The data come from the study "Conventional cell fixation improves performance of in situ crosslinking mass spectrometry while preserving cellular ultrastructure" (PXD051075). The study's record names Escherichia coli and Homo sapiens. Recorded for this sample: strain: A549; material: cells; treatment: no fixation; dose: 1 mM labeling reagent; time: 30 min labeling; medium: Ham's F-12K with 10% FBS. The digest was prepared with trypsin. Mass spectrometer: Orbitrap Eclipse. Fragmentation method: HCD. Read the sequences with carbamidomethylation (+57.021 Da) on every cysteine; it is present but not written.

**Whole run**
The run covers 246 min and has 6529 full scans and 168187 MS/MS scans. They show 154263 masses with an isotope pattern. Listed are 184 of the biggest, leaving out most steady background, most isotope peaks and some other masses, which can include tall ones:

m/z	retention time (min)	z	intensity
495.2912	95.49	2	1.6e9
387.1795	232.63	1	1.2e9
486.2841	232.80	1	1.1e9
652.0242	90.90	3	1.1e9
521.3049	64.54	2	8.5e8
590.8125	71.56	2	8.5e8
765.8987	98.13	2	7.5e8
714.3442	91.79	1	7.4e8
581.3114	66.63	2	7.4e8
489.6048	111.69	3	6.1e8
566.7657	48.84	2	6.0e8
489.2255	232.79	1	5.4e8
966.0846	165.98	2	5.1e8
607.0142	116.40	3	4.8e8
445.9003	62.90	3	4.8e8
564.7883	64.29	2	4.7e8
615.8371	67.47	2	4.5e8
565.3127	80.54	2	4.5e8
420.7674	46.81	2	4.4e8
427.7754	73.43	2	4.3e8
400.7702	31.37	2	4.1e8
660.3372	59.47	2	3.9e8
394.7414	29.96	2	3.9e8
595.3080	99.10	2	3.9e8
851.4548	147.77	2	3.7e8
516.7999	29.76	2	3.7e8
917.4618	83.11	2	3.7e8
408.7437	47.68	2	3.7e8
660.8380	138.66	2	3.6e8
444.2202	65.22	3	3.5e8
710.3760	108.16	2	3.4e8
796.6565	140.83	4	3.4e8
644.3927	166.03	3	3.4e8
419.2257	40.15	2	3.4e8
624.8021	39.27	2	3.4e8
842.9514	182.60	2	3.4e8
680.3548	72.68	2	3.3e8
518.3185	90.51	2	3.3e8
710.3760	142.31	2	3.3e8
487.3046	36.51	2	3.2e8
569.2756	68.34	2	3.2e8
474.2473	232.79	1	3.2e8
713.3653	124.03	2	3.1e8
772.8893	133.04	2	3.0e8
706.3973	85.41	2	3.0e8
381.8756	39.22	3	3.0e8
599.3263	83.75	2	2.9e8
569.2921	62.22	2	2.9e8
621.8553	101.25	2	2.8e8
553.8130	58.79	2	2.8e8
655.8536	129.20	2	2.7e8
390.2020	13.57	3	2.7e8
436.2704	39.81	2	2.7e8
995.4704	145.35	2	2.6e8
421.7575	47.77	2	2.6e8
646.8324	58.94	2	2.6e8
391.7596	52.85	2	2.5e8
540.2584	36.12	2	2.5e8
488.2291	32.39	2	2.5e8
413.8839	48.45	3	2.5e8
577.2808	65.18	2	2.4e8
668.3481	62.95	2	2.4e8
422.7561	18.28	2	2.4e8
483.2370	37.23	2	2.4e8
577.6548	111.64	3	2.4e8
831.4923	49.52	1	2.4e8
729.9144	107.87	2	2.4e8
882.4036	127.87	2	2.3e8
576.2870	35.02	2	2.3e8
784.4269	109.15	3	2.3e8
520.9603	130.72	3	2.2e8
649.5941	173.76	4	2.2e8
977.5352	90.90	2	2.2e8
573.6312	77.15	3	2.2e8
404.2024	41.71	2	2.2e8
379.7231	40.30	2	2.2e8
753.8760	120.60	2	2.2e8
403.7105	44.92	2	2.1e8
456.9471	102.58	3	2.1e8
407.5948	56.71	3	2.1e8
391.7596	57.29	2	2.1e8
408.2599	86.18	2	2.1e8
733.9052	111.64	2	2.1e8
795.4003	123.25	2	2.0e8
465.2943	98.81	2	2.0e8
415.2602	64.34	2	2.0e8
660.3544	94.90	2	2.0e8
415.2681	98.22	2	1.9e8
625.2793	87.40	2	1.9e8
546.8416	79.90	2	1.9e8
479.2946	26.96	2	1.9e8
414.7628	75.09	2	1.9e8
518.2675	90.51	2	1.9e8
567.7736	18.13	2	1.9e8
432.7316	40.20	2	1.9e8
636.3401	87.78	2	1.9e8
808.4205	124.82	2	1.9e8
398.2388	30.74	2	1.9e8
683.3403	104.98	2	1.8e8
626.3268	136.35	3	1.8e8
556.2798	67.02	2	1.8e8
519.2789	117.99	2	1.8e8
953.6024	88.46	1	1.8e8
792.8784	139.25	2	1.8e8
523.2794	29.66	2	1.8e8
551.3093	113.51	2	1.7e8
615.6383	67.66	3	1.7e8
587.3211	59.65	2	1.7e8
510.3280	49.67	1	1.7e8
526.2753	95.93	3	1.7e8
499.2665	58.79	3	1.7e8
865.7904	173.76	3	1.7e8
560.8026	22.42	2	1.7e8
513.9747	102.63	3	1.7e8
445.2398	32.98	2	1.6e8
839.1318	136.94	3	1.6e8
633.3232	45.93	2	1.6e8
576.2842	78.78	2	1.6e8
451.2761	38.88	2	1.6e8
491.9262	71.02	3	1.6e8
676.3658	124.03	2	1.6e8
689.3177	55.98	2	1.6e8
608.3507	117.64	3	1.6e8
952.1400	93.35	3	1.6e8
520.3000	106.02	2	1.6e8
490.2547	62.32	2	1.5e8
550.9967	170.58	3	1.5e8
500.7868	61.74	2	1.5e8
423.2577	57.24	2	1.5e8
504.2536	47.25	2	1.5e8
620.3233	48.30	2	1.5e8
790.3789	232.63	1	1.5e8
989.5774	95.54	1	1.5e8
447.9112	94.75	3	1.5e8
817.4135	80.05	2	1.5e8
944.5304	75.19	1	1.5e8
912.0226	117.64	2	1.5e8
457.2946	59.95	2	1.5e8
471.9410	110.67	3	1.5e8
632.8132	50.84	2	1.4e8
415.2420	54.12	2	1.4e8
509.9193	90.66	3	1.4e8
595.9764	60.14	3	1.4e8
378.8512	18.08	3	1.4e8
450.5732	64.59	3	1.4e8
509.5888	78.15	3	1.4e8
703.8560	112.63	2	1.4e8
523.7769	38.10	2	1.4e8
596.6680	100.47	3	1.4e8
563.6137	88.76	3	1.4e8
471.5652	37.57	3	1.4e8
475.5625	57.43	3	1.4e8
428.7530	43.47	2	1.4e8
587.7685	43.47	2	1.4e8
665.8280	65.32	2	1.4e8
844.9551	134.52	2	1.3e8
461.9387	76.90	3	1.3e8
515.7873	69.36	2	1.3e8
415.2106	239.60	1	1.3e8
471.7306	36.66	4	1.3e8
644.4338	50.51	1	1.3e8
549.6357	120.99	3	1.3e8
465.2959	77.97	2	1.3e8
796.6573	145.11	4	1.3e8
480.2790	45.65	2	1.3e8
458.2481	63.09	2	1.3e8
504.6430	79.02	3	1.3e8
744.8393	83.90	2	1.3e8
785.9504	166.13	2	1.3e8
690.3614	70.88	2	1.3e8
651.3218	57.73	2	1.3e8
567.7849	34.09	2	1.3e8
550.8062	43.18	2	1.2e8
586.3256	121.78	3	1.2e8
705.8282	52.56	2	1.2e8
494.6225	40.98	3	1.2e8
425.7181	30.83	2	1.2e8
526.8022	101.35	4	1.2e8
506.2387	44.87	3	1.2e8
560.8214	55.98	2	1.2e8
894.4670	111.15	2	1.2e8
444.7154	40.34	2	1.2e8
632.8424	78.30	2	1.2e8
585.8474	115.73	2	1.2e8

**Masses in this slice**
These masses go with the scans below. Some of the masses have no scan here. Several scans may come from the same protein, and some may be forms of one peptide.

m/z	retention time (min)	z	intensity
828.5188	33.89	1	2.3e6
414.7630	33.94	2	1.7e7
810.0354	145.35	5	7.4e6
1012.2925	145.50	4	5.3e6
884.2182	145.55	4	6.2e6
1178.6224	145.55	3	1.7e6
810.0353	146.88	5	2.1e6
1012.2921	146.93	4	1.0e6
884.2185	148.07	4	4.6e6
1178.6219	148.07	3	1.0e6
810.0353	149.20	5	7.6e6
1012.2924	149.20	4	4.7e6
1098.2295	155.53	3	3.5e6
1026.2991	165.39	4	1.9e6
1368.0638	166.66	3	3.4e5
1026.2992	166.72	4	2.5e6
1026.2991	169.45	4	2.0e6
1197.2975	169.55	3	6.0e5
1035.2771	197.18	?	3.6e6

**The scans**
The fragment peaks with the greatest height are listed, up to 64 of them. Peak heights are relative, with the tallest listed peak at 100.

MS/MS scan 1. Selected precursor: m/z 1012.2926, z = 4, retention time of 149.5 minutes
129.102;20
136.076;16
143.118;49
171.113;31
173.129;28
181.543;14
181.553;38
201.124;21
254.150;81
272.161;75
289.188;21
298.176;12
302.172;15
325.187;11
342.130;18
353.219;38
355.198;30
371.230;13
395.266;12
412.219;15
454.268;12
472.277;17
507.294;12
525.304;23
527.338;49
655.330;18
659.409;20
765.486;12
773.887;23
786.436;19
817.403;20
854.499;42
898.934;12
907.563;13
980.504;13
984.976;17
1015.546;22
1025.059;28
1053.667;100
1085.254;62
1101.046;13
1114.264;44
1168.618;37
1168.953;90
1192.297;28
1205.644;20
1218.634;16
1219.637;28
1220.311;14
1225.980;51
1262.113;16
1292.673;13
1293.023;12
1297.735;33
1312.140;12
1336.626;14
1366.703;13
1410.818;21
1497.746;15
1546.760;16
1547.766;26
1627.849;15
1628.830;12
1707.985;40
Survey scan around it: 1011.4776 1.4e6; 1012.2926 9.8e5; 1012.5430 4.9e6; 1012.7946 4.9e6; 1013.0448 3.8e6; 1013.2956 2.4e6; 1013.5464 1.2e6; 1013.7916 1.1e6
Match: GITVTAYSPLGSPDRPWAKPEDPSLLEDPK[Propionyl]IKEIAAK (toss-up, 40%)
Peak assignments:
mz,ion
129.10,y1-H2O
136.08,Y immonium
143.12,a2
171.11,b2
201.12,y2-NH3
254.15,b3-H2O
272.16,b3
289.19,y3
298.18,internal-SPL
302.17,internal-TVT
342.13,internal-PED
353.22,b4-H2O
355.20,internal-KPE
371.23,b4
395.27,internal-PK[Propionyl]I
454.27,b5-H2O
472.28,b5
525.30,b6-H2O
527.34,y9^2
655.33,internal-PSLLED
659.41,y6
765.49,internal-PK[Propionyl]IKEI
854.50,y15^2
1025.06,y18^2
1053.67,y9
1085.25,y29^3
1114.26,y30^3
1168.62,y31^3
1168.95,y31^3+i
1192.30,y32^3
1225.98,y33^3
1297.74,y11
1366.70,b26-NH3^2
1410.82,y12
1628.83,b30-H2O^2
1707.99,y15

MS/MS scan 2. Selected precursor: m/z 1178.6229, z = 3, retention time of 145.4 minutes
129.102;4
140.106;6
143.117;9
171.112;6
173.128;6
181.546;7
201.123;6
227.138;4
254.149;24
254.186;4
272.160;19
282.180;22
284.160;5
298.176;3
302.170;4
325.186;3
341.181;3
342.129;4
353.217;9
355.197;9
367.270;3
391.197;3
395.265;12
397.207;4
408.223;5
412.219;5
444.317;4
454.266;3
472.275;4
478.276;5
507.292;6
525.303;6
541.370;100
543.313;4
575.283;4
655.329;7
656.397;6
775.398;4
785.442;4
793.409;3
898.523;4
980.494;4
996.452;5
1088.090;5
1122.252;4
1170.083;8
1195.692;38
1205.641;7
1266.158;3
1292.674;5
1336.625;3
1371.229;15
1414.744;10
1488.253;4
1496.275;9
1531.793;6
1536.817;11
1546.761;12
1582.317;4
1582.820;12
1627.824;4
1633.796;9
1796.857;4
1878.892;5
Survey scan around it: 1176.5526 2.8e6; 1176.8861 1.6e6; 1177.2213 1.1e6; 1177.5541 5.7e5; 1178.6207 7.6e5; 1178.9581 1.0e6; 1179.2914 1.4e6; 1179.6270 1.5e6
Match: GITVTAYSPLGSPDRPWAKPEDPSLLEDPK[Propionyl]IK (very likely, 85%)
Peak assignments:
mz,ion
129.10,y1-H2O
143.12,a2
171.11,b2
173.13,internal-TV-CO
201.12,internal-TV
254.15,b3-H2O
254.19,internal-PK[Propionyl]-CO
272.16,b3
282.18,internal-PK[Propionyl]
284.16,internal-TVT-H2O
298.18,internal-SPL
302.17,internal-TVT
342.13,internal-PED
353.22,b4-H2O
355.20,internal-KPE
395.27,internal-PK[Propionyl]I
397.21,internal-DPK[Propionyl]
444.32,y3
454.27,b5-H2O
472.28,b5
525.30,b6-H2O
541.37,y4
543.31,b6
655.33,internal-PSLLED
656.40,y5
775.40,b8-H2O
785.44,y6
793.41,b8
898.52,y7
1088.09,y18^2
1170.08,b22^2
1195.69,y10
1266.16,y22^2
1371.23,y24^2
1414.74,y25^2
1488.25,b28-H2O^2
1496.28,y26^2
1531.79,y27^2
1536.82,y13
1582.32,y28^2
1582.82,y28^2+i

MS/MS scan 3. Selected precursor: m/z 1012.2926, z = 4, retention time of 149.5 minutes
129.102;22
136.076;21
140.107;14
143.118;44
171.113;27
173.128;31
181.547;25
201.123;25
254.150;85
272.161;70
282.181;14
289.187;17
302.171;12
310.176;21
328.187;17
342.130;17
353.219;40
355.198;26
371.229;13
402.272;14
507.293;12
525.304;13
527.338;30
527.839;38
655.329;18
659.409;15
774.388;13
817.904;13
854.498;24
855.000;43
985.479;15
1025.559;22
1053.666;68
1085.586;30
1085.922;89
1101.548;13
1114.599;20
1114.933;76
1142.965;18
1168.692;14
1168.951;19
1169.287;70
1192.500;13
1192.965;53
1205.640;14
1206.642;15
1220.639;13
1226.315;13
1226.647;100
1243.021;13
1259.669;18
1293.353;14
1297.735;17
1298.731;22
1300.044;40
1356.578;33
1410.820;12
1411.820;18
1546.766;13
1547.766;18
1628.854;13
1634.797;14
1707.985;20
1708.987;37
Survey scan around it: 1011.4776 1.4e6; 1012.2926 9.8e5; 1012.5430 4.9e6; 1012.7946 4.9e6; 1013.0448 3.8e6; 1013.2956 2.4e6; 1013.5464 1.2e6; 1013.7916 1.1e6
Match: GITVTAYSPLGSPDRPWAKPEDPSLLEDPK[Propionyl]IKEIAAK (long shot, 35%)
Peak assignments:
mz,ion
129.10,y1-H2O
136.08,Y immonium
143.12,a2
171.11,b2
201.12,y2-NH3
254.15,b3-H2O
272.16,b3
289.19,y3
302.17,internal-TVT
342.13,internal-PED
353.22,b4-H2O
355.20,internal-KPE
371.23,b4
402.27,y4
525.30,b6-H2O
527.34,y9^2
527.84,y9^2+i
655.33,internal-PSLLED
659.41,y6
854.50,y15^2
855.00,y15^2+i
1053.67,y9
1168.69,y10
1226.65,b13-H2O
1297.74,y11
1298.73,y11+i
1410.82,y12
1411.82,y12+i
1707.99,y15
1708.99,y15+i

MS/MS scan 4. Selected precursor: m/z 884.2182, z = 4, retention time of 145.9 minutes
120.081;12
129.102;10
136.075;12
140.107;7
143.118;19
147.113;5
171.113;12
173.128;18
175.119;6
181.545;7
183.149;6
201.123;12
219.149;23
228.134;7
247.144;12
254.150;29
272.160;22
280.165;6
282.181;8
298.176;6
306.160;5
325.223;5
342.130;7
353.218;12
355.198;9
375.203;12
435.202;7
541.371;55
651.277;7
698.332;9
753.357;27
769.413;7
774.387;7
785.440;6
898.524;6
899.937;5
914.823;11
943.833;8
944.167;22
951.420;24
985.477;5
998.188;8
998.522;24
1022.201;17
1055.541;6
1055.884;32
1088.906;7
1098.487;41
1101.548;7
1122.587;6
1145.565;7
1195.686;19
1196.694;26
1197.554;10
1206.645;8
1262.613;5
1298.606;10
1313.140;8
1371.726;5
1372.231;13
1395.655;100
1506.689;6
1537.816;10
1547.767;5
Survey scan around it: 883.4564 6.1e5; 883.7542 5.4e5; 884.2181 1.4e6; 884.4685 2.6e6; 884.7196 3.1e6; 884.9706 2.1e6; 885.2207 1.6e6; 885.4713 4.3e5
Match: GITVTAYSPLGSPDRPWAKPEDPSLLEDPK[Propionyl]IK (toss-up, 40%)
Peak assignments:
mz,ion
129.10,y1-H2O
136.08,Y immonium
143.12,a2
147.11,y1
171.11,b2
254.15,b3-H2O
272.16,b3
280.17,internal-SPL-H2O
298.18,internal-SPL
342.13,internal-PED
353.22,b4-H2O
355.20,internal-KPE
541.37,y4
785.44,y6
898.52,y7
1195.69,y10
1196.69,y10+i

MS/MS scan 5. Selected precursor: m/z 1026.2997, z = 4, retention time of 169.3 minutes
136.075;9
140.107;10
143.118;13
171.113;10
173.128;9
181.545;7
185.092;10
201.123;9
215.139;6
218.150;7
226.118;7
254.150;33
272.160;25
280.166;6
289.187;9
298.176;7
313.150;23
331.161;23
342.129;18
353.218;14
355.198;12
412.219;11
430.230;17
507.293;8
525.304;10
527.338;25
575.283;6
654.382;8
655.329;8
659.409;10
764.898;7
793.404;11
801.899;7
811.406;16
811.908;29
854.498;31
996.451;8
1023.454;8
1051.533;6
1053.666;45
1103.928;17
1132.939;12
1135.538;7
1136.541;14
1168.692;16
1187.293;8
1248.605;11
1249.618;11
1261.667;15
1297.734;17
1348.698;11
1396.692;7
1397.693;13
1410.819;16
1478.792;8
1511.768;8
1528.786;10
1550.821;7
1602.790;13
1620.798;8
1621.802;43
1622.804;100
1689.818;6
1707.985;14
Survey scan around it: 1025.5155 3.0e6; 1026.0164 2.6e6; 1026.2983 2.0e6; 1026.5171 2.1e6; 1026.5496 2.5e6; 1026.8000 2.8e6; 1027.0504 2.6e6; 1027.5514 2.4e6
Match: GITVTAYSPLGSPDRPWAK[Propionyl]PEDPSLLEDPK[Propionyl]IKEIAAK (long shot, 35%)
Peak assignments:
mz,ion
136.08,Y immonium
143.12,a2
171.11,b2
201.12,y2-NH3
218.15,y2
254.15,b3-H2O
272.16,b3
280.17,internal-SPL-H2O
289.19,y3
298.18,internal-SPL
342.13,internal-PED
353.22,b4-H2O
355.20,internal-SPLG
525.30,b6-H2O
527.34,y9^2
655.33,internal-PSLLED
659.41,y6
793.40,b8
854.50,y15^2
1053.67,y9
1103.93,y29^3
1132.94,y30^3
1168.69,y10
1187.29,y31^3
1297.73,y11
1410.82,y12
1707.99,y15

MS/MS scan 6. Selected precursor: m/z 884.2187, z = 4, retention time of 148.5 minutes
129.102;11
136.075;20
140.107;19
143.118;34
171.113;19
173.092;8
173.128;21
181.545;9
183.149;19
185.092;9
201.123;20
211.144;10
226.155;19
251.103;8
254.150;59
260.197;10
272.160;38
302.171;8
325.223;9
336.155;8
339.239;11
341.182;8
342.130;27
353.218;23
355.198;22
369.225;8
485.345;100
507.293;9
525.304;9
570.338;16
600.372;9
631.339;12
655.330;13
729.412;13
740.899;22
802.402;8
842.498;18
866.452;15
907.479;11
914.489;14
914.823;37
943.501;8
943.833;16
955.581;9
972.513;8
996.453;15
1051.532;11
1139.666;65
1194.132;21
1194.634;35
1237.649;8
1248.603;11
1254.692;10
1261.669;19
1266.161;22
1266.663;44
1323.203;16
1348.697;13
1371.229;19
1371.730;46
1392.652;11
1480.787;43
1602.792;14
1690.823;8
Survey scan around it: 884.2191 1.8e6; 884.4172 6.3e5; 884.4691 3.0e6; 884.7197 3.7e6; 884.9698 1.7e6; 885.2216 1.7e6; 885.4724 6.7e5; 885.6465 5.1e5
Same neutral mass as scan 2, in a different charge state, but 3 min later. A modification may sit on another residue here, which would move the fragments between the two sites. The peaks in common include scan 2's b2, b3, y22^2 and y24^2.
Match: GITVTAYSPLGSPDRPWAK[Propionyl]PEDPSLLEDPKIK (likely, 80%)
Peak assignments:
mz,ion
129.10,y1-H2O
136.08,Y immonium
143.12,a2
171.11,b2
173.09,internal-TA
173.13,internal-TV-CO
183.15,internal-PL-CO
185.09,internal-SP
201.12,internal-TV
211.14,internal-PL
226.16,internal-PK
251.10,internal-YS
254.15,b3-H2O
260.20,y2
272.16,b3
302.17,internal-TVT
336.16,internal-TAY
339.24,internal-PKI
341.18,internal-DPK
342.13,internal-PED
353.22,b4-H2O
355.20,internal-SPLG
485.35,y4
525.30,b6-H2O
570.34,y10^2
600.37,y5
655.33,internal-PSLLED
729.41,y6
740.90,y13^2
842.50,y7
914.49,y24^3
914.82,y24^3+i
943.50,y25^3
943.83,y25^3+i
955.58,y8
1139.67,y10
1194.13,y20^2
1194.63,y20^2+i
1237.65,y21^2
1254.69,y11
1266.16,y22^2
1266.66,y22^2+i
1371.23,y24^2
1371.73,y24^2+i
1480.79,y13

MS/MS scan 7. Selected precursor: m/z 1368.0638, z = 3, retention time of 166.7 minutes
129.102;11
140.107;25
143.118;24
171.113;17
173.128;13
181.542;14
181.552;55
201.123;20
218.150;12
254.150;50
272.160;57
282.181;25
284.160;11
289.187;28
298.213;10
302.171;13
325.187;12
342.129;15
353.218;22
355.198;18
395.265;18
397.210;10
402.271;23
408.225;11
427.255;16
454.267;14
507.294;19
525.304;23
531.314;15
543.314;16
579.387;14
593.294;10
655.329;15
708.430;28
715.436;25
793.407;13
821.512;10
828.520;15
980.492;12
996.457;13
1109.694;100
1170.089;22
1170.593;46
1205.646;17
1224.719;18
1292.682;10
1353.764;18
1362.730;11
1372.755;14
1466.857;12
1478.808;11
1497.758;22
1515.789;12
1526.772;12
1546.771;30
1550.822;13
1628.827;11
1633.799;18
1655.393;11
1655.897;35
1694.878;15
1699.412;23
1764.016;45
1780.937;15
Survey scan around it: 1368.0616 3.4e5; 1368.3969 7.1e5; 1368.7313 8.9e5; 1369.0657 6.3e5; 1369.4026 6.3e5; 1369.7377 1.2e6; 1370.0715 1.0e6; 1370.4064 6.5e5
Match: GITVTAYSPLGSPDRPWAKPEDPSLLEDPK[Propionyl]IK[Propionyl]EIAAK (toss-up, 40%)
Peak assignments:
mz,ion
129.10,y1-H2O
143.12,a2
171.11,b2
201.12,y2-NH3
218.15,y2
254.15,b3-H2O
272.16,b3
282.18,internal-PK[Propionyl]
284.16,internal-TVT-H2O
289.19,y3
298.21,internal-K[Propionyl]I
302.17,internal-TVT
342.13,internal-PED
353.22,b4-H2O
355.20,internal-KPE
395.27,internal-PK[Propionyl]I
397.21,internal-DPK[Propionyl]
402.27,y4
427.26,internal-IK[Propionyl]E
454.27,b5-H2O
525.30,b6-H2O
531.31,y5
543.31,b6
579.39,internal-PK[Propionyl]IK[Propionyl]
655.33,internal-PSLLED
708.43,internal-PK[Propionyl]IK[Propionyl]E
715.44,y6
793.41,b8
821.51,internal-PK[Propionyl]IK[Propionyl]EI
828.52,y7
1109.69,y9
1170.09,b22^2
1170.59,b22^2+i
1224.72,y10
1353.76,y11
1466.86,y12
1497.76,b15-H2O
1515.79,b15
1628.83,b30-H2O^2
1655.39,y29^2
1655.90,y29^2+i
1764.02,y15

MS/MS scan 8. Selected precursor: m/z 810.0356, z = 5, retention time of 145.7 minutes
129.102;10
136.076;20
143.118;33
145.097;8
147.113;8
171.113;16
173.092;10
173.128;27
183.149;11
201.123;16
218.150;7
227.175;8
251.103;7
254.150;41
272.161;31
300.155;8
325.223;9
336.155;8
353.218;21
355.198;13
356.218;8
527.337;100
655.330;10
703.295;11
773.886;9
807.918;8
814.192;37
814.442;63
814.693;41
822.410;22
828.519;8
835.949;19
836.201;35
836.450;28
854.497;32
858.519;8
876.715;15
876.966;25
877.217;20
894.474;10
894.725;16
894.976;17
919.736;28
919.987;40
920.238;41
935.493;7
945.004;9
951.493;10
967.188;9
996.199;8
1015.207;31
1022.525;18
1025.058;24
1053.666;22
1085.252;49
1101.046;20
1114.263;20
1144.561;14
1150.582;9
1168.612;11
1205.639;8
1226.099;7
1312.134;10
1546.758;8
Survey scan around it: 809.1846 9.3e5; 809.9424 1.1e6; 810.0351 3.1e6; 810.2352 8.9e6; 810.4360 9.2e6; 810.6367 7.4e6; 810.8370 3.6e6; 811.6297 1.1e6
Match: GITVTAYSPLGSPDRPWAKPEDPSLLEDPKIK[Propionyl]EIAAK (long shot, 25%)
Peak assignments:
mz,ion
129.10,y1-H2O
136.08,Y immonium
143.12,a2
145.10,y3^2
147.11,y1
171.11,b2
173.09,internal-TA
201.12,y2-NH3
218.15,y2
227.18,internal-LL
251.10,internal-YS
254.15,b3-H2O
272.16,b3
336.16,internal-TAY
353.22,b4-H2O
355.20,internal-KPE
356.22,internal-LLE
527.34,y9^2
655.33,internal-PSLLED
828.52,y7
854.50,y15^2
967.19,y25^3
996.20,y26^3
1015.21,y27^3
1025.06,y18^2
1053.67,y9
1085.25,y29^3
1114.26,y30^3
1168.61,y31^3

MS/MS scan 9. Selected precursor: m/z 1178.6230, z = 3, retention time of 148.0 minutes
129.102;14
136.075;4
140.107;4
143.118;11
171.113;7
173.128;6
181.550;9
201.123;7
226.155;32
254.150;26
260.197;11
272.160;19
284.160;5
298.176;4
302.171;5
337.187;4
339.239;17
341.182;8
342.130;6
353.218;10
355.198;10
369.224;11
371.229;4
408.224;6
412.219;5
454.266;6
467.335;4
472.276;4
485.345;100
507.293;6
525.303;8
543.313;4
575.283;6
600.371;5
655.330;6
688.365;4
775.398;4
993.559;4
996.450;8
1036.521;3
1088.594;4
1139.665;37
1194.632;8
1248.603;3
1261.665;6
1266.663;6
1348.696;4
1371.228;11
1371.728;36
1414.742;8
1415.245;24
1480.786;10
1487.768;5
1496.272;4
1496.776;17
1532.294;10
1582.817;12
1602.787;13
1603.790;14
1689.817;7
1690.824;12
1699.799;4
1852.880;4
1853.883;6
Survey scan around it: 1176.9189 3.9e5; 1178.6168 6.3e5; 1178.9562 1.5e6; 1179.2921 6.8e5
Match: GITVTAYSPLGSPDRPWAK[Propionyl]PEDPSLLEDPKIK (long shot, 30%)
Peak assignments:
mz,ion
129.10,y1-H2O
136.08,Y immonium
143.12,a2
171.11,b2
173.13,internal-TV-CO
201.12,internal-TV
226.16,internal-PK
254.15,b3-H2O
260.20,y2
272.16,b3
284.16,internal-TVT-H2O
298.18,internal-SPL
302.17,internal-TVT
339.24,internal-PKI
341.18,internal-DPK
342.13,internal-PED
353.22,b4-H2O
355.20,internal-SPLG
371.23,b4
454.27,b5-H2O
467.34,y4-H2O
472.28,b5
485.35,y4
525.30,b6-H2O
543.31,b6
600.37,y5
655.33,internal-PSLLED
688.37,b7-H2O
775.40,b8-H2O
1139.67,y10
1371.23,y24^2
1371.73,y24^2+i
1414.74,y25^2
1415.25,y25^2+i
1480.79,y13
1487.77,y26-NH3^2
1496.27,y26^2

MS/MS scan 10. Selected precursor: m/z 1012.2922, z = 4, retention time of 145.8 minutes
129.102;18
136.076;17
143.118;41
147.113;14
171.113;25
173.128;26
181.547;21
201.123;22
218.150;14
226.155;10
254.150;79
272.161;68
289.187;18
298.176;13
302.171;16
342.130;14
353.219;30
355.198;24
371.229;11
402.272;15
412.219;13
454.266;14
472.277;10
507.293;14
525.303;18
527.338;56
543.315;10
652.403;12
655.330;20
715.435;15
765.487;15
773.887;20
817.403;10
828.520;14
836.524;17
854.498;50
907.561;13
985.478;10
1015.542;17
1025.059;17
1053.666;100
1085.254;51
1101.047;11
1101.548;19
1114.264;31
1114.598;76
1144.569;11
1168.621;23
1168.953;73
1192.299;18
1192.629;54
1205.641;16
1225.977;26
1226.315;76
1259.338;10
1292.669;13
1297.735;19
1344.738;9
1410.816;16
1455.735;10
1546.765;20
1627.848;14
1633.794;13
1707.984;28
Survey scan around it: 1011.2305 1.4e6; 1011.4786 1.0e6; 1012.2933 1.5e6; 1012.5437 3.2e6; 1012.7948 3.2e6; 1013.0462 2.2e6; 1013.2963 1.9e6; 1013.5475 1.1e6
Against scan 2, the neutral mass is about 512.29 Da heavier. Shared peaks include that scan's b2, b3, b5 and b6. Shifted by that mass: that scan's y4 to 1053.67 (y9 here), y6 to 1297.74 (y11 here), y7 to 1410.82 (y12 here), y10 to 1707.98 (y15 here).
Match: GITVTAYSPLGSPDRPWAKPEDPSLLEDPKIK[Propionyl]EIAAK (very likely, 90%)
Peak assignments:
mz,ion
129.10,y1-H2O
136.08,Y immonium
143.12,a2
147.11,y1
171.11,b2
201.12,y2-NH3
218.15,y2
226.16,internal-KP
254.15,b3-H2O
272.16,b3
289.19,y3
298.18,internal-SPL
302.17,internal-TVT
342.13,internal-PED
353.22,b4-H2O
355.20,internal-KPE
371.23,b4
402.27,y4
454.27,b5-H2O
472.28,b5
525.30,b6-H2O
527.34,y9^2
543.32,b6
652.40,internal-PKIK[Propionyl]E
655.33,internal-PSLLED
715.44,y6
765.49,internal-PKIK[Propionyl]EI
828.52,y7
854.50,y15^2
1025.06,y18^2
1053.67,y9
1085.25,y29^3
1114.26,y30^3
1114.60,y30^3+i
1168.62,y31^3
1168.95,y31^3+i
1192.30,y32^3
1192.63,y32^3+i
1225.98,y33^3
1226.32,y33^3+i
1297.74,y11
1410.82,y12
1707.98,y15

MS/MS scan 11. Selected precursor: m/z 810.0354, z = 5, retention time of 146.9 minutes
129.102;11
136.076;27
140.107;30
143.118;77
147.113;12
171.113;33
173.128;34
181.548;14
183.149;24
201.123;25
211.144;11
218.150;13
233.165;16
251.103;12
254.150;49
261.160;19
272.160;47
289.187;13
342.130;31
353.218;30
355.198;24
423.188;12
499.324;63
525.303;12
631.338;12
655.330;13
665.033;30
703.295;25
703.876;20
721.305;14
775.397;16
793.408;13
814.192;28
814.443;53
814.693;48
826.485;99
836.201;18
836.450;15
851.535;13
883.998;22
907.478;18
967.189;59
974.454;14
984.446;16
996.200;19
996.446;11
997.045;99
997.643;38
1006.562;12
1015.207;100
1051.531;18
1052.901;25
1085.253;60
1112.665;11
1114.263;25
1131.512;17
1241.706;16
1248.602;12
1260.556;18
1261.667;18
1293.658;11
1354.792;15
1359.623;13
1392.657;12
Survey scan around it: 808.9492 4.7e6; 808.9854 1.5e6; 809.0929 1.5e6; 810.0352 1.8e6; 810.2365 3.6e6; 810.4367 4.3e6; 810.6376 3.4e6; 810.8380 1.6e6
The same neutral mass as scan 10, at another charge. A modification may sit on another residue here, which would move the fragments between the two sites. Recurring here: that scan's b2, b3, y1, y2, y3, y29^3 and y30^3.
Match: GITVTAYSPLGSPDRPWAK[Propionyl]PEDPSLLEDPKIKEIAAK (likely, 65%)
Peak assignments:
mz,ion
129.10,y1-H2O
136.08,Y immonium
143.12,a2
147.11,y1
171.11,b2
183.15,internal-PL-CO
201.12,y2-NH3
211.14,internal-PL
218.15,y2
251.10,internal-YS
254.15,b3-H2O
272.16,b3
289.19,y3
342.13,internal-PED
353.22,b4-H2O
355.20,internal-SPLG
423.19,internal-TAYS
499.32,y9^2
525.30,b6-H2O
655.33,internal-PSLLED
665.03,y18^3
775.40,b8-H2O
793.41,b8
826.49,y15^2
884.00,y16^2
967.19,y25^3
996.20,y26^3
997.05,y18^2
997.64,y9
1015.21,y27^3
1052.90,y28^3
1085.25,y29^3
1112.67,y10
1114.26,y30^3
1241.71,y11
1354.79,y12

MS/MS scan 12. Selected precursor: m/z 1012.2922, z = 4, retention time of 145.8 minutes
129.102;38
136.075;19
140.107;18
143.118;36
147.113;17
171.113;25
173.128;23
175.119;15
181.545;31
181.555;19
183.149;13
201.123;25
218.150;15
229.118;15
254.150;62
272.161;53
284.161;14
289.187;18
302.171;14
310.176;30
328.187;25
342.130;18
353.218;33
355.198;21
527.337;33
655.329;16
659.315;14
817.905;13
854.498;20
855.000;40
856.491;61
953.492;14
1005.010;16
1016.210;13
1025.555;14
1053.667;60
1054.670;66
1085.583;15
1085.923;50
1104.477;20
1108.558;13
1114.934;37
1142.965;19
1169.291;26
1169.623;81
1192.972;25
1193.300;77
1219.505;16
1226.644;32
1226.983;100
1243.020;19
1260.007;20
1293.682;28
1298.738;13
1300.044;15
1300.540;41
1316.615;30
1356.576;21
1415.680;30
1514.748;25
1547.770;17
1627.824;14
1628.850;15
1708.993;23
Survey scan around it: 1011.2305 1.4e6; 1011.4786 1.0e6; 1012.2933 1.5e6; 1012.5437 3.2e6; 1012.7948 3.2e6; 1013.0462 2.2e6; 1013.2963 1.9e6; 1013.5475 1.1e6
Match: GITVTAYSPLGSPDRPWAKPEDPSLLEDPK[Propionyl]IKEIAAK (long shot, 25%) / GITVTAYSPLGSPDRPWAKPEDPSLLEDPKIK[Propionyl]EIAAK (long shot, 15%)
These differ only in where the modification sits.
Peak assignments, assuming the first:
mz,ion
129.10,y1-H2O
136.08,Y immonium
143.12,a2
147.11,y1
171.11,b2
201.12,y2-NH3
218.15,y2
254.15,b3-H2O
272.16,b3
284.16,internal-TVT-H2O
289.19,y3
302.17,internal-TVT
342.13,internal-PED
353.22,b4-H2O
355.20,internal-KPE
527.34,y9^2
655.33,internal-PSLLED
854.50,y15^2
855.00,y15^2+i
1053.67,y9
1054.67,y9+i
1226.64,b13-H2O

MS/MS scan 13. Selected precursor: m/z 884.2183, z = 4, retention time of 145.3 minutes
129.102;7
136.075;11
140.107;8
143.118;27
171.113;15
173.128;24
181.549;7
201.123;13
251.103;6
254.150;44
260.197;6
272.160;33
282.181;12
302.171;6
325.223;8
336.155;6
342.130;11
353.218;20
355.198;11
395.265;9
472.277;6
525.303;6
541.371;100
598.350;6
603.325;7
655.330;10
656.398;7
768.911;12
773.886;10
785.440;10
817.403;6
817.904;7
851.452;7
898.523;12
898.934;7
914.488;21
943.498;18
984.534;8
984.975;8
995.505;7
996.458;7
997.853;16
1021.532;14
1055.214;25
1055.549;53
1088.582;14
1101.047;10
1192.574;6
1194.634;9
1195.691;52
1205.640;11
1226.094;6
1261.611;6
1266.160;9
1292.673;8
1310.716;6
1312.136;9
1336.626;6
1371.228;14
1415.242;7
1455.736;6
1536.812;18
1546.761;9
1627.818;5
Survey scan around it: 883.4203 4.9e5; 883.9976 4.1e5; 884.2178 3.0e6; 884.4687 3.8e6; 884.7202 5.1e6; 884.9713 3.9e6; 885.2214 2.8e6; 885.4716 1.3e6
Same neutral mass as scan 2, at another charge and at about the same time. Recurring here: that scan's y4, y5, y6, y7, y10, y13, y22^2 and y24^2.
Match: GITVTAYSPLGSPDRPWAKPEDPSLLEDPK[Propionyl]IK (very likely, 85%)
Peak assignments:
mz,ion
129.10,y1-H2O
136.08,Y immonium
143.12,a2
171.11,b2
173.13,internal-TV-CO
201.12,internal-TV
251.10,internal-YS
254.15,b3-H2O
260.20,y2
272.16,b3
282.18,internal-PK[Propionyl]
302.17,internal-TVT
336.16,internal-TAY
342.13,internal-PED
353.22,b4-H2O
355.20,internal-KPE
395.27,internal-PK[Propionyl]I
472.28,b5
525.30,b6-H2O
541.37,y4
598.35,y10^2
655.33,internal-PSLLED
656.40,y5
768.91,y13^2
785.44,y6
898.52,y7
914.49,y24^3
943.50,y25^3
997.85,y26^3
1021.53,y27^3
1055.21,y28^3
1055.55,y28^3+i
1195.69,y10
1266.16,y22^2
1310.72,y11
1371.23,y24^2
1536.81,y13

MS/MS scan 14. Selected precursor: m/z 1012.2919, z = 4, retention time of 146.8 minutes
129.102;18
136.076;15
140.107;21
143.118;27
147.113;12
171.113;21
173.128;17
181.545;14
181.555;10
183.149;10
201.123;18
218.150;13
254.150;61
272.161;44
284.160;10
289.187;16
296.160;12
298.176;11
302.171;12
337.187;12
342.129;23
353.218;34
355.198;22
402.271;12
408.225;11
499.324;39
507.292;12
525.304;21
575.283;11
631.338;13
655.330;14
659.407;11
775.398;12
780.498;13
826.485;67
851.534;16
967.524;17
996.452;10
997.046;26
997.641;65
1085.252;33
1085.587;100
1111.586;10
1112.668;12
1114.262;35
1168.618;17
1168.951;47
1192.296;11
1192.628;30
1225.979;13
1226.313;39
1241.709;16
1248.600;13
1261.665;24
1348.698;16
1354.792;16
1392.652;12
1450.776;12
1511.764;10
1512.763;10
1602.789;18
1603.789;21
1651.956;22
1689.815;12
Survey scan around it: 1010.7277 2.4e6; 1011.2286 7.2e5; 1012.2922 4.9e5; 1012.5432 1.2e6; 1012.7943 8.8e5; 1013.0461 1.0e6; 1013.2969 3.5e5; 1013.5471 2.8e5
The same precursor as scan 10. A modification may sit on another residue here, which would move the fragments between the two sites. Shared peaks include that scan's y2, y3, y4, y29^3, y30^3, y31^3, y32^3 and y33^3.
Match: GITVTAYSPLGSPDRPWAK[Propionyl]PEDPSLLEDPKIKEIAAK (likely, 75%)
Peak assignments:
mz,ion
129.10,y1-H2O
136.08,Y immonium
143.12,a2
147.11,y1
171.11,b2
201.12,y2-NH3
218.15,y2
254.15,b3-H2O
272.16,b3
284.16,internal-TVT-H2O
289.19,y3
298.18,internal-SPL
302.17,internal-TVT
342.13,internal-PED
353.22,b4-H2O
355.20,internal-SPLG
402.27,y4
499.32,y9^2
525.30,b6-H2O
655.33,internal-PSLLED
659.41,y6
775.40,b8-H2O
826.49,y15^2
997.05,y18^2
997.64,y9
1085.25,y29^3
1085.59,y29^3+i
1112.67,y10
1114.26,y30^3
1168.62,y31^3
1168.95,y31^3+i
1192.30,y32^3
1192.63,y32^3+i
1225.98,y33^3
1226.31,y33^3+i
1241.71,y11
1354.79,y12
1651.96,y15

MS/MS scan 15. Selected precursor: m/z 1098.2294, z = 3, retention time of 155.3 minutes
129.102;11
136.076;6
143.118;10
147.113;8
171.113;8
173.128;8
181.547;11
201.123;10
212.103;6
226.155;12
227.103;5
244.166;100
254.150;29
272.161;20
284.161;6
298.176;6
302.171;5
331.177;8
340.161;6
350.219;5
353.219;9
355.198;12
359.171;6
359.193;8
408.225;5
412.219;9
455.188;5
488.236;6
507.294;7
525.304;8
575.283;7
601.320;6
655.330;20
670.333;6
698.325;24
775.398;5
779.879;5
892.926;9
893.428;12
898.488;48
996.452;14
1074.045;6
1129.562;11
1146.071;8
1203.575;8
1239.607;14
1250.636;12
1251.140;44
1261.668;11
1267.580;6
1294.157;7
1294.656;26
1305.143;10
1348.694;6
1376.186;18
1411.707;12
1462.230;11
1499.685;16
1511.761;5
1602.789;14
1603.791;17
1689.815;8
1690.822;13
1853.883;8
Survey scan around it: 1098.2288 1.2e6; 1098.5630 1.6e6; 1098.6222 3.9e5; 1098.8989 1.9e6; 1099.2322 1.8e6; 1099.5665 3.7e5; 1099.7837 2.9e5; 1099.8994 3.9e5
Match: GITVTAYSPLGSPDRPWAK[Propionyl]PEDPSLLEDPK (long shot, 35%)
Peak assignments:
mz,ion
129.10,y1-H2O
136.08,Y immonium
143.12,a2
147.11,y1
171.11,b2
226.16,y2-H2O
244.17,y2
254.15,b3-H2O
272.16,b3
284.16,internal-TVT-H2O
298.18,internal-SPL
302.17,internal-TVT
353.22,b4-H2O
355.20,internal-SPLG
359.19,y3
488.24,y4
525.30,b6-H2O
601.32,y5
655.33,internal-PSLLED
775.40,b8-H2O
898.49,y8
1239.61,y11
1250.64,y22^2
1294.16,y23^2

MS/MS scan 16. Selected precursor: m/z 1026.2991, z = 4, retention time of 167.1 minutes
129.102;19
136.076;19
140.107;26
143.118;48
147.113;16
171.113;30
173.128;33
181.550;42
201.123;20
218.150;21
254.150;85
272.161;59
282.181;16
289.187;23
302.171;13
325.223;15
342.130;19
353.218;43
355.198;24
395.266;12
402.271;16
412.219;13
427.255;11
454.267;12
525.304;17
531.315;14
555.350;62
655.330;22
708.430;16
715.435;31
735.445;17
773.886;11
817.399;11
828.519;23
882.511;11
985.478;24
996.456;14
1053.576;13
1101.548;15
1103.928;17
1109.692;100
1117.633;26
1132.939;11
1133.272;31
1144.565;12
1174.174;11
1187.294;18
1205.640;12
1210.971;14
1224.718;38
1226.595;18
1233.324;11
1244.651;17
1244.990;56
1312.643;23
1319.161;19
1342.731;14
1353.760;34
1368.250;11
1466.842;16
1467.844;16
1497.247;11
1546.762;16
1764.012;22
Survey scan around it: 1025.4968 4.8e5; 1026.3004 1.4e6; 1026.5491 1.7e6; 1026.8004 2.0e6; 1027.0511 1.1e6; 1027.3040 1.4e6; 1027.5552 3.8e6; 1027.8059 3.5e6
Compared with scan 10, the neutral mass is about 56.03 Da heavier. The peaks in common include scan 10's b2, b3, y1, y2, y3, y4, y6 and y7. Shifted by that mass, divided by the ion's charge: scan 10's y9 to 1109.69, y9^2 to 555.35, y11 to 1353.76, y12 to 1466.84, y15 to 1764.01.
Match: GITVTAYSPLGSPDRPWAKPEDPSLLEDPK[Propionyl]IK[Propionyl]EIAAK (very likely, 90%)
Peak assignments:
mz,ion
129.10,y1-H2O
136.08,Y immonium
143.12,a2
147.11,y1
171.11,b2
201.12,y2-NH3
218.15,y2
254.15,b3-H2O
272.16,b3
282.18,internal-PK[Propionyl]
289.19,y3
302.17,internal-TVT
342.13,internal-PED
353.22,b4-H2O
355.20,internal-KPE
395.27,internal-PK[Propionyl]I
402.27,y4
427.26,internal-IK[Propionyl]E
454.27,b5-H2O
525.30,b6-H2O
531.32,y5
555.35,y9^2
655.33,internal-PSLLED
708.43,internal-PK[Propionyl]IK[Propionyl]E
715.44,y6
828.52,y7
882.51,y15^2
1103.93,y29^3
1109.69,y9
1132.94,y30^3
1133.27,y30^3+i
1187.29,y31^3
1210.97,y32^3
1224.72,y10
1244.65,b13
1353.76,y11
1466.84,y12
1467.84,y12+i
1497.25,b28^2
1764.01,y15

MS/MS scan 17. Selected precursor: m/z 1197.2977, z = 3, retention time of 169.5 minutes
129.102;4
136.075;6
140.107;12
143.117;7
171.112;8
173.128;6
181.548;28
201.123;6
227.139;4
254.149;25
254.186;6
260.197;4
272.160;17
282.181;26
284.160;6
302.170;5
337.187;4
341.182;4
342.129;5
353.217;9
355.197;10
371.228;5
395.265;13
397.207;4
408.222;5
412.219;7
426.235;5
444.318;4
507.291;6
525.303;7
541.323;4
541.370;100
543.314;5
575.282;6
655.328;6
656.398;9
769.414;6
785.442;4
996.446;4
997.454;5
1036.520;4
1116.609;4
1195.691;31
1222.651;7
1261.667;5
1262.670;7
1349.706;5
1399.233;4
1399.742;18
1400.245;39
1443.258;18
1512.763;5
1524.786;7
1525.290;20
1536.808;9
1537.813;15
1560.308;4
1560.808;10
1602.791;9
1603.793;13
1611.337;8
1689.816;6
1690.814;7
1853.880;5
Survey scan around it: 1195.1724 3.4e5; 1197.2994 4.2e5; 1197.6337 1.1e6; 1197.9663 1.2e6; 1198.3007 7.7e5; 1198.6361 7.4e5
Match: GITVTAYSPLGSPDRPWAK[Propionyl]PEDPSLLEDPK[Propionyl]IK (long shot, 35%)
Peak assignments:
mz,ion
129.10,y1-H2O
136.08,Y immonium
143.12,a2
171.11,b2
173.13,internal-TV-CO
201.12,internal-TV
254.15,b3-H2O
254.19,internal-K[Propionyl]P-CO
260.20,y2
272.16,b3
282.18,internal-K[Propionyl]P
284.16,internal-TVT-H2O
302.17,internal-TVT
342.13,internal-PED
353.22,b4-H2O
355.20,internal-SPLG
371.23,b4
395.27,internal-PK[Propionyl]I
397.21,internal-DPK[Propionyl]
444.32,y3
525.30,b6-H2O
541.37,y4
543.31,b6
655.33,internal-PSLLED
656.40,y5
785.44,y6
1195.69,y10
1399.23,y24^2
1536.81,y13
1537.81,y13+i

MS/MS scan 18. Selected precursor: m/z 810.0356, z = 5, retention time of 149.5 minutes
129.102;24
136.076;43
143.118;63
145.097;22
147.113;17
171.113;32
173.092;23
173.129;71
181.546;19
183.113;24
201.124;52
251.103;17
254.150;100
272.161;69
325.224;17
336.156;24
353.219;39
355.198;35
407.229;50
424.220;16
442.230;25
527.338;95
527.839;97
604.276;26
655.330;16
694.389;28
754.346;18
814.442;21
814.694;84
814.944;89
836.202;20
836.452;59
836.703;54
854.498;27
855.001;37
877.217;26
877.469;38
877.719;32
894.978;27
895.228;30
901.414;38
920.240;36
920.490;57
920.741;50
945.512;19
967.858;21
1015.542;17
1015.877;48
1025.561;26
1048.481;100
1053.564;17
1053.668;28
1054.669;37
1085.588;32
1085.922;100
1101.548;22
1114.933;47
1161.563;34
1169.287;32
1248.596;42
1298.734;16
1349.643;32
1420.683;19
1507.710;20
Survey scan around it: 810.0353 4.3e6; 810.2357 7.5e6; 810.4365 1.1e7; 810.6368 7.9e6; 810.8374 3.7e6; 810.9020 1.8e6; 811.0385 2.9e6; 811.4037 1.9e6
Match: GITVTAYSPLGSPDRPWAKPEDPSLLEDPK[Propionyl]IKEIAAK (long shot, 20%) / GITVTAYSPLGSPDRPWAKPEDPSLLEDPKIK[Propionyl]EIAAK (long shot, 15%)
These differ only in where the modification sits.
Peak assignments, assuming the first:
mz,ion
129.10,y1-H2O
136.08,Y immonium
143.12,a2
145.10,y3^2
147.11,y1
171.11,b2
201.12,y2-NH3
254.15,b3-H2O
272.16,b3
336.16,internal-TAY
353.22,b4-H2O
355.20,internal-KPE
527.34,y9^2
527.84,y9^2+i
655.33,internal-PSLLED
854.50,y15^2
855.00,y15^2+i
1053.67,y9
1054.67,y9+i

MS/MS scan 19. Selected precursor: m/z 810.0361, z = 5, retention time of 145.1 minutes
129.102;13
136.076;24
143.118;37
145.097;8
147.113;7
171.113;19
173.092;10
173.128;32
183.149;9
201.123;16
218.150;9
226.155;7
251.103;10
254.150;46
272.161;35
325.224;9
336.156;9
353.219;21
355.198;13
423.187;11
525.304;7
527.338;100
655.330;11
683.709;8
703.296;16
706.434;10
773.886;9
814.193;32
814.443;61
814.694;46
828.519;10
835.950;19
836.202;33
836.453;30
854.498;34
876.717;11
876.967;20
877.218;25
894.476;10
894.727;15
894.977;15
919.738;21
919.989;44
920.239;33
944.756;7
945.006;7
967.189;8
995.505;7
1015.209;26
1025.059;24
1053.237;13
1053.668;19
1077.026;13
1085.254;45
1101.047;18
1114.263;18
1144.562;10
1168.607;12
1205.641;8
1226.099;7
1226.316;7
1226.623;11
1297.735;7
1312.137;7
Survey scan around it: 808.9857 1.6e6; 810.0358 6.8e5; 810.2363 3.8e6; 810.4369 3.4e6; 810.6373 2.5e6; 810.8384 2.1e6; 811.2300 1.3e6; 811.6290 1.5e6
Match: GITVTAYSPLGSPDRPWAKPEDPSLLEDPKIK[Propionyl]EIAAK (long shot, 25%)
Peak assignments:
mz,ion
129.10,y1-H2O
136.08,Y immonium
143.12,a2
145.10,y3^2
147.11,y1
171.11,b2
173.09,internal-TA
201.12,y2-NH3
218.15,y2
226.16,internal-KP
251.10,internal-YS
254.15,b3-H2O
272.16,b3
336.16,internal-TAY
353.22,b4-H2O
355.20,internal-KPE
423.19,internal-TAYS
525.30,b6-H2O
527.34,y9^2
655.33,internal-PSLLED
683.71,y18^3
828.52,y7
854.50,y15^2
967.19,y25^3
1015.21,y27^3
1025.06,y18^2
1053.67,y9
1085.25,y29^3
1114.26,y30^3
1297.74,y11

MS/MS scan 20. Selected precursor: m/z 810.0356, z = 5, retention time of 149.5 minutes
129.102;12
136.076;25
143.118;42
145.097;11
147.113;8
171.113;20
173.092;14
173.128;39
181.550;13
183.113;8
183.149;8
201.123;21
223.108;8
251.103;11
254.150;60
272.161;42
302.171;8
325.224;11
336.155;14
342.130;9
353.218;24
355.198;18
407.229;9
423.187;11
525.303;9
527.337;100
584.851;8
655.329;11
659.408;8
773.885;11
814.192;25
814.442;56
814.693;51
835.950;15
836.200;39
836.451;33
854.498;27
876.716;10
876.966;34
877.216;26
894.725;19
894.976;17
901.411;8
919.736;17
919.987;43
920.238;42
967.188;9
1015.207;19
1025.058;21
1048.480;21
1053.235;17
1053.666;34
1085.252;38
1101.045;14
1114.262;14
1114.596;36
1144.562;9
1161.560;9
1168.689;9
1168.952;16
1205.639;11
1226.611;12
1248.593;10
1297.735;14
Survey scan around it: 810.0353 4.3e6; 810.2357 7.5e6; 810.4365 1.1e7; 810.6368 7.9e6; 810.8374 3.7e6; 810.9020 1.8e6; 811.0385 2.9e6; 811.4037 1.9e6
Match: GITVTAYSPLGSPDRPWAKPEDPSLLEDPK[Propionyl]IKEIAAK (long shot, 35%)
Peak assignments:
mz,ion
129.10,y1-H2O
136.08,Y immonium
143.12,a2
145.10,y3^2
147.11,y1
171.11,b2
173.09,internal-TA
201.12,y2-NH3
223.11,internal-YS-CO
251.10,internal-YS
254.15,b3-H2O
272.16,b3
302.17,internal-TVT
336.16,internal-TAY
342.13,internal-PED
353.22,b4-H2O
355.20,internal-KPE
423.19,internal-TAYS
525.30,b6-H2O
527.34,y9^2
584.85,y10^2
655.33,internal-PSLLED
659.41,y6
854.50,y15^2
967.19,y25^3
1015.21,y27^3
1025.06,y18^2
1053.67,y9
1085.25,y29^3
1114.26,y30^3
1114.60,y30^3+i
1168.69,y10
1297.74,y11

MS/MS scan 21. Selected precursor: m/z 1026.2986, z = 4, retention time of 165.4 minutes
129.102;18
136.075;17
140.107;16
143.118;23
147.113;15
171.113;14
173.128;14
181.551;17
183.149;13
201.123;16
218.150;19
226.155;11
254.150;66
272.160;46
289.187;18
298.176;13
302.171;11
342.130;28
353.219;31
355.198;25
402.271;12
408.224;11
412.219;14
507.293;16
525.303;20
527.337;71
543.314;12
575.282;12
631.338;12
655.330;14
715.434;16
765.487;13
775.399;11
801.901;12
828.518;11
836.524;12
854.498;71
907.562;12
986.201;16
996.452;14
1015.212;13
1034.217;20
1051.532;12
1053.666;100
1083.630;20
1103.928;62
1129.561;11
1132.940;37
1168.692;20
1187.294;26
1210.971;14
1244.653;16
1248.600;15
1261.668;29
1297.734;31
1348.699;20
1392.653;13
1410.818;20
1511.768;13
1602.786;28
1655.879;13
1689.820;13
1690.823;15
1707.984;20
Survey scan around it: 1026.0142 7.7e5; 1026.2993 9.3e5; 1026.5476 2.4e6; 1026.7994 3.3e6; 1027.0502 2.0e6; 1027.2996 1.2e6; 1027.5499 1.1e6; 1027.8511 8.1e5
The same precursor as scan 16, but 2 min earlier. A modification may sit on another residue here, which would move the fragments between the two sites. Shared peaks include scan 16's y3, y4, y6, y7, y29^3, y30^3, y31^3 and y32^3.
Match: GITVTAYSPLGSPDRPWAK[Propionyl]PEDPSLLEDPKIK[Propionyl]EIAAK (likely, 70%)
Peak assignments:
mz,ion
129.10,y1-H2O
136.08,Y immonium
143.12,a2
147.11,y1
171.11,b2
201.12,y2-NH3
218.15,y2
226.16,internal-PK
254.15,b3-H2O
272.16,b3
289.19,y3
298.18,internal-SPL
302.17,internal-TVT
342.13,internal-PED
353.22,b4-H2O
355.20,internal-SPLG
402.27,y4
525.30,b6-H2O
527.34,y9^2
543.31,b6
655.33,internal-PSLLED
715.43,y6
765.49,internal-PKIK[Propionyl]EI
775.40,b8-H2O
828.52,y7
854.50,y15^2
1053.67,y9
1103.93,y29^3
1132.94,y30^3
1168.69,y10
1187.29,y31^3
1210.97,y32^3
1244.65,b13
1297.73,y11
1410.82,y12
1707.98,y15

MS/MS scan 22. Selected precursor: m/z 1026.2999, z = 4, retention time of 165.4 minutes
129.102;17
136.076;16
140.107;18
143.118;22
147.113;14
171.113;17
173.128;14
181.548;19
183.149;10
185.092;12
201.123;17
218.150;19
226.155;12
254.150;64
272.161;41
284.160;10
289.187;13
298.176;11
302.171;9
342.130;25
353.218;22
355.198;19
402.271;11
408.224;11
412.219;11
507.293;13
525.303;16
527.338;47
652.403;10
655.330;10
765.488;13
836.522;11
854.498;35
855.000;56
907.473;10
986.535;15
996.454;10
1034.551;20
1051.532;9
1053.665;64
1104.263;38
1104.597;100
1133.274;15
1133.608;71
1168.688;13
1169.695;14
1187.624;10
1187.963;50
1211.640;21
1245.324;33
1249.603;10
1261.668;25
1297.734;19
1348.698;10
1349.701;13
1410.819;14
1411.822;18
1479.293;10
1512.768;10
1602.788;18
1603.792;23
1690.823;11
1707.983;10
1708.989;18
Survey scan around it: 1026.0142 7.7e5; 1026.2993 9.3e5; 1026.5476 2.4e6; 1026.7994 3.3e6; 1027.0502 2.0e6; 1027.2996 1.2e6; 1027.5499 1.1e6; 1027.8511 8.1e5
Match: GITVTAYSPLGSPDRPWAK[Propionyl]PEDPSLLEDPK[Propionyl]IKEIAAK (long shot, 20%) / GITVTAYSPLGSPDRPWAK[Propionyl]PEDPSLLEDPKIK[Propionyl]EIAAK (long shot, 15%)
These differ only in where the modification sits.
Peak assignments, assuming the first:
mz,ion
129.10,y1-H2O
136.08,Y immonium
143.12,a2
147.11,y1
171.11,b2
201.12,y2-NH3
218.15,y2
254.15,b3-H2O
272.16,b3
284.16,internal-TVT-H2O
289.19,y3
298.18,internal-SPL
302.17,internal-TVT
342.13,internal-PED
353.22,b4-H2O
355.20,internal-SPLG
402.27,y4
525.30,b6-H2O
527.34,y9^2
652.40,internal-PK[Propionyl]IKE
655.33,internal-PSLLED
765.49,internal-PK[Propionyl]IKEI
854.50,y15^2
855.00,y15^2+i
1053.67,y9
1168.69,y10
1169.70,y10+i
1297.73,y11
1410.82,y12
1411.82,y12+i
1707.98,y15
1708.99,y15+i

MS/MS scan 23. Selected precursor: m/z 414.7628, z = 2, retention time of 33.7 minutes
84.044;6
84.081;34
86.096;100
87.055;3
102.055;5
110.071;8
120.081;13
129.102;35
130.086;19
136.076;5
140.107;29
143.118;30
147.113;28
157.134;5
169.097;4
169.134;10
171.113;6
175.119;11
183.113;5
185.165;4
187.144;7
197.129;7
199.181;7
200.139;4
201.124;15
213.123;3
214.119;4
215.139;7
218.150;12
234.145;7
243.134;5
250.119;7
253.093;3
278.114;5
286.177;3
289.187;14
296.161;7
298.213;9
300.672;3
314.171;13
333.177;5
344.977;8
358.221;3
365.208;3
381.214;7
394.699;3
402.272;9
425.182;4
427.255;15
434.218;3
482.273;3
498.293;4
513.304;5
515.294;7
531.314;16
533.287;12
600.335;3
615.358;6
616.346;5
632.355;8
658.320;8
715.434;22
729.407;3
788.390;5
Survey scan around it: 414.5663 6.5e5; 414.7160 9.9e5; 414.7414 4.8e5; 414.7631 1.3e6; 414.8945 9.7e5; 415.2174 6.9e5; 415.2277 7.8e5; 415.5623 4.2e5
Compared with scan 10, the neutral mass is about 3217.63 Da lighter. Recurring here: that scan's y1, y2, y3, y4 and y6.
Match: IK[Propionyl]EIAAK (very likely, 90%)
Peak assignments:
mz,ion
84.04,E-H2O immonium
84.08,K-NH3 immonium
86.10,L/I immonium
102.06,E immonium
129.10,y1-H2O
130.09,y1-NH3
147.11,y1
200.14,y2-H2O
201.12,y2-NH3
218.15,y2
289.19,y3
296.16,internal-EIA-H2O
298.21,b2
314.17,internal-EIA
358.22,y6^2
402.27,y4
427.26,b3
498.29,internal-K[Propionyl]EIA
513.30,y5-H2O
531.31,y5
715.43,y6

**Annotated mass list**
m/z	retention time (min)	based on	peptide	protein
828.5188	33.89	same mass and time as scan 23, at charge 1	IK[Propionyl]EIAAK	AKR1B10 (or a close relative)
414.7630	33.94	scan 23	IK[Propionyl]EIAAK	AKR1B10 (or a close relative)
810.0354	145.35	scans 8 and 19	GITVTAYSPLGSPDRPWAKPEDPSLLEDPKIK[Propionyl]EIAAK (only a guess)	AKR1B10 (or a close relative), if the peptide is right
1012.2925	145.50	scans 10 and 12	GITVTAYSPLGSPDRPWAKPEDPSLLEDPKIK[Propionyl]EIAAK	AKR1B10 (or a close relative)
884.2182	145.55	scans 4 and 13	GITVTAYSPLGSPDRPWAKPEDPSLLEDPK[Propionyl]IK	AKR1B10 (or a close relative)
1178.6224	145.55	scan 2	GITVTAYSPLGSPDRPWAKPEDPSLLEDPK[Propionyl]IK	AKR1B10 (or a close relative)
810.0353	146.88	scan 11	GITVTAYSPLGSPDRPWAK[Propionyl]PEDPSLLEDPKIKEIAAK (uncertain)	AKR1B10 (or a close relative), if the peptide is right
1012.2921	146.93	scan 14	GITVTAYSPLGSPDRPWAK[Propionyl]PEDPSLLEDPKIKEIAAK (uncertain)	AKR1B10 (or a close relative), if the peptide is right
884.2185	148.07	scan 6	GITVTAYSPLGSPDRPWAK[Propionyl]PEDPSLLEDPKIK (uncertain)	AKR1B10 (or a close relative), if the peptide is right
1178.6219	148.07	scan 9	GITVTAYSPLGSPDRPWAK[Propionyl]PEDPSLLEDPKIK (only a guess)	AKR1B10 (or a close relative), if the peptide is right
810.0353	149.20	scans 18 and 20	GITVTAYSPLGSPDRPWAKPEDPSLLEDPK[Propionyl]IKEIAAK (only a guess)	AKR1B10 (or a close relative), if the peptide is right
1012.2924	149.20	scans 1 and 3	GITVTAYSPLGSPDRPWAKPEDPSLLEDPK[Propionyl]IKEIAAK (only a guess)	AKR1B10 (or a close relative), if the peptide is right
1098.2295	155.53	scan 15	GITVTAYSPLGSPDRPWAK[Propionyl]PEDPSLLEDPK (only a guess)	AKR1B10 (or a close relative), if the peptide is right
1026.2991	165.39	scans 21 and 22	GITVTAYSPLGSPDRPWAK[Propionyl]PEDPSLLEDPKIK[Propionyl]EIAAK (uncertain)	AKR1B10 (or a close relative), if the peptide is right
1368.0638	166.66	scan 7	GITVTAYSPLGSPDRPWAKPEDPSLLEDPK[Propionyl]IK[Propionyl]EIAAK (only a guess)	AKR1B10 (or a close relative), if the peptide is right
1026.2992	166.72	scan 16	GITVTAYSPLGSPDRPWAKPEDPSLLEDPK[Propionyl]IK[Propionyl]EIAAK	AKR1B10 (or a close relative)
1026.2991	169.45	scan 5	GITVTAYSPLGSPDRPWAK[Propionyl]PEDPSLLEDPK[Propionyl]IKEIAAK (only a guess)	AKR1B10 (or a close relative), if the peptide is right
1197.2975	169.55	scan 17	GITVTAYSPLGSPDRPWAK[Propionyl]PEDPSLLEDPK[Propionyl]IK (only a guess)	AKR1B10 (or a close relative), if the peptide is right
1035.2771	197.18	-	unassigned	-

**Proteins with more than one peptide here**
- Scans 2, 10, 13, 16 and 23: 3 peptides of Aldo-keto reductase family 1 member B10 (AKR1B10, O60218). These scans cover residues 204-240 of its 316 residues. Each could also come from a close relative. Scans 1, 3, 4, 5, 6, 7, 8, 9, 11, 12, 14, 15, 17, 18, 19, 20, 21 and 22 may belong here too.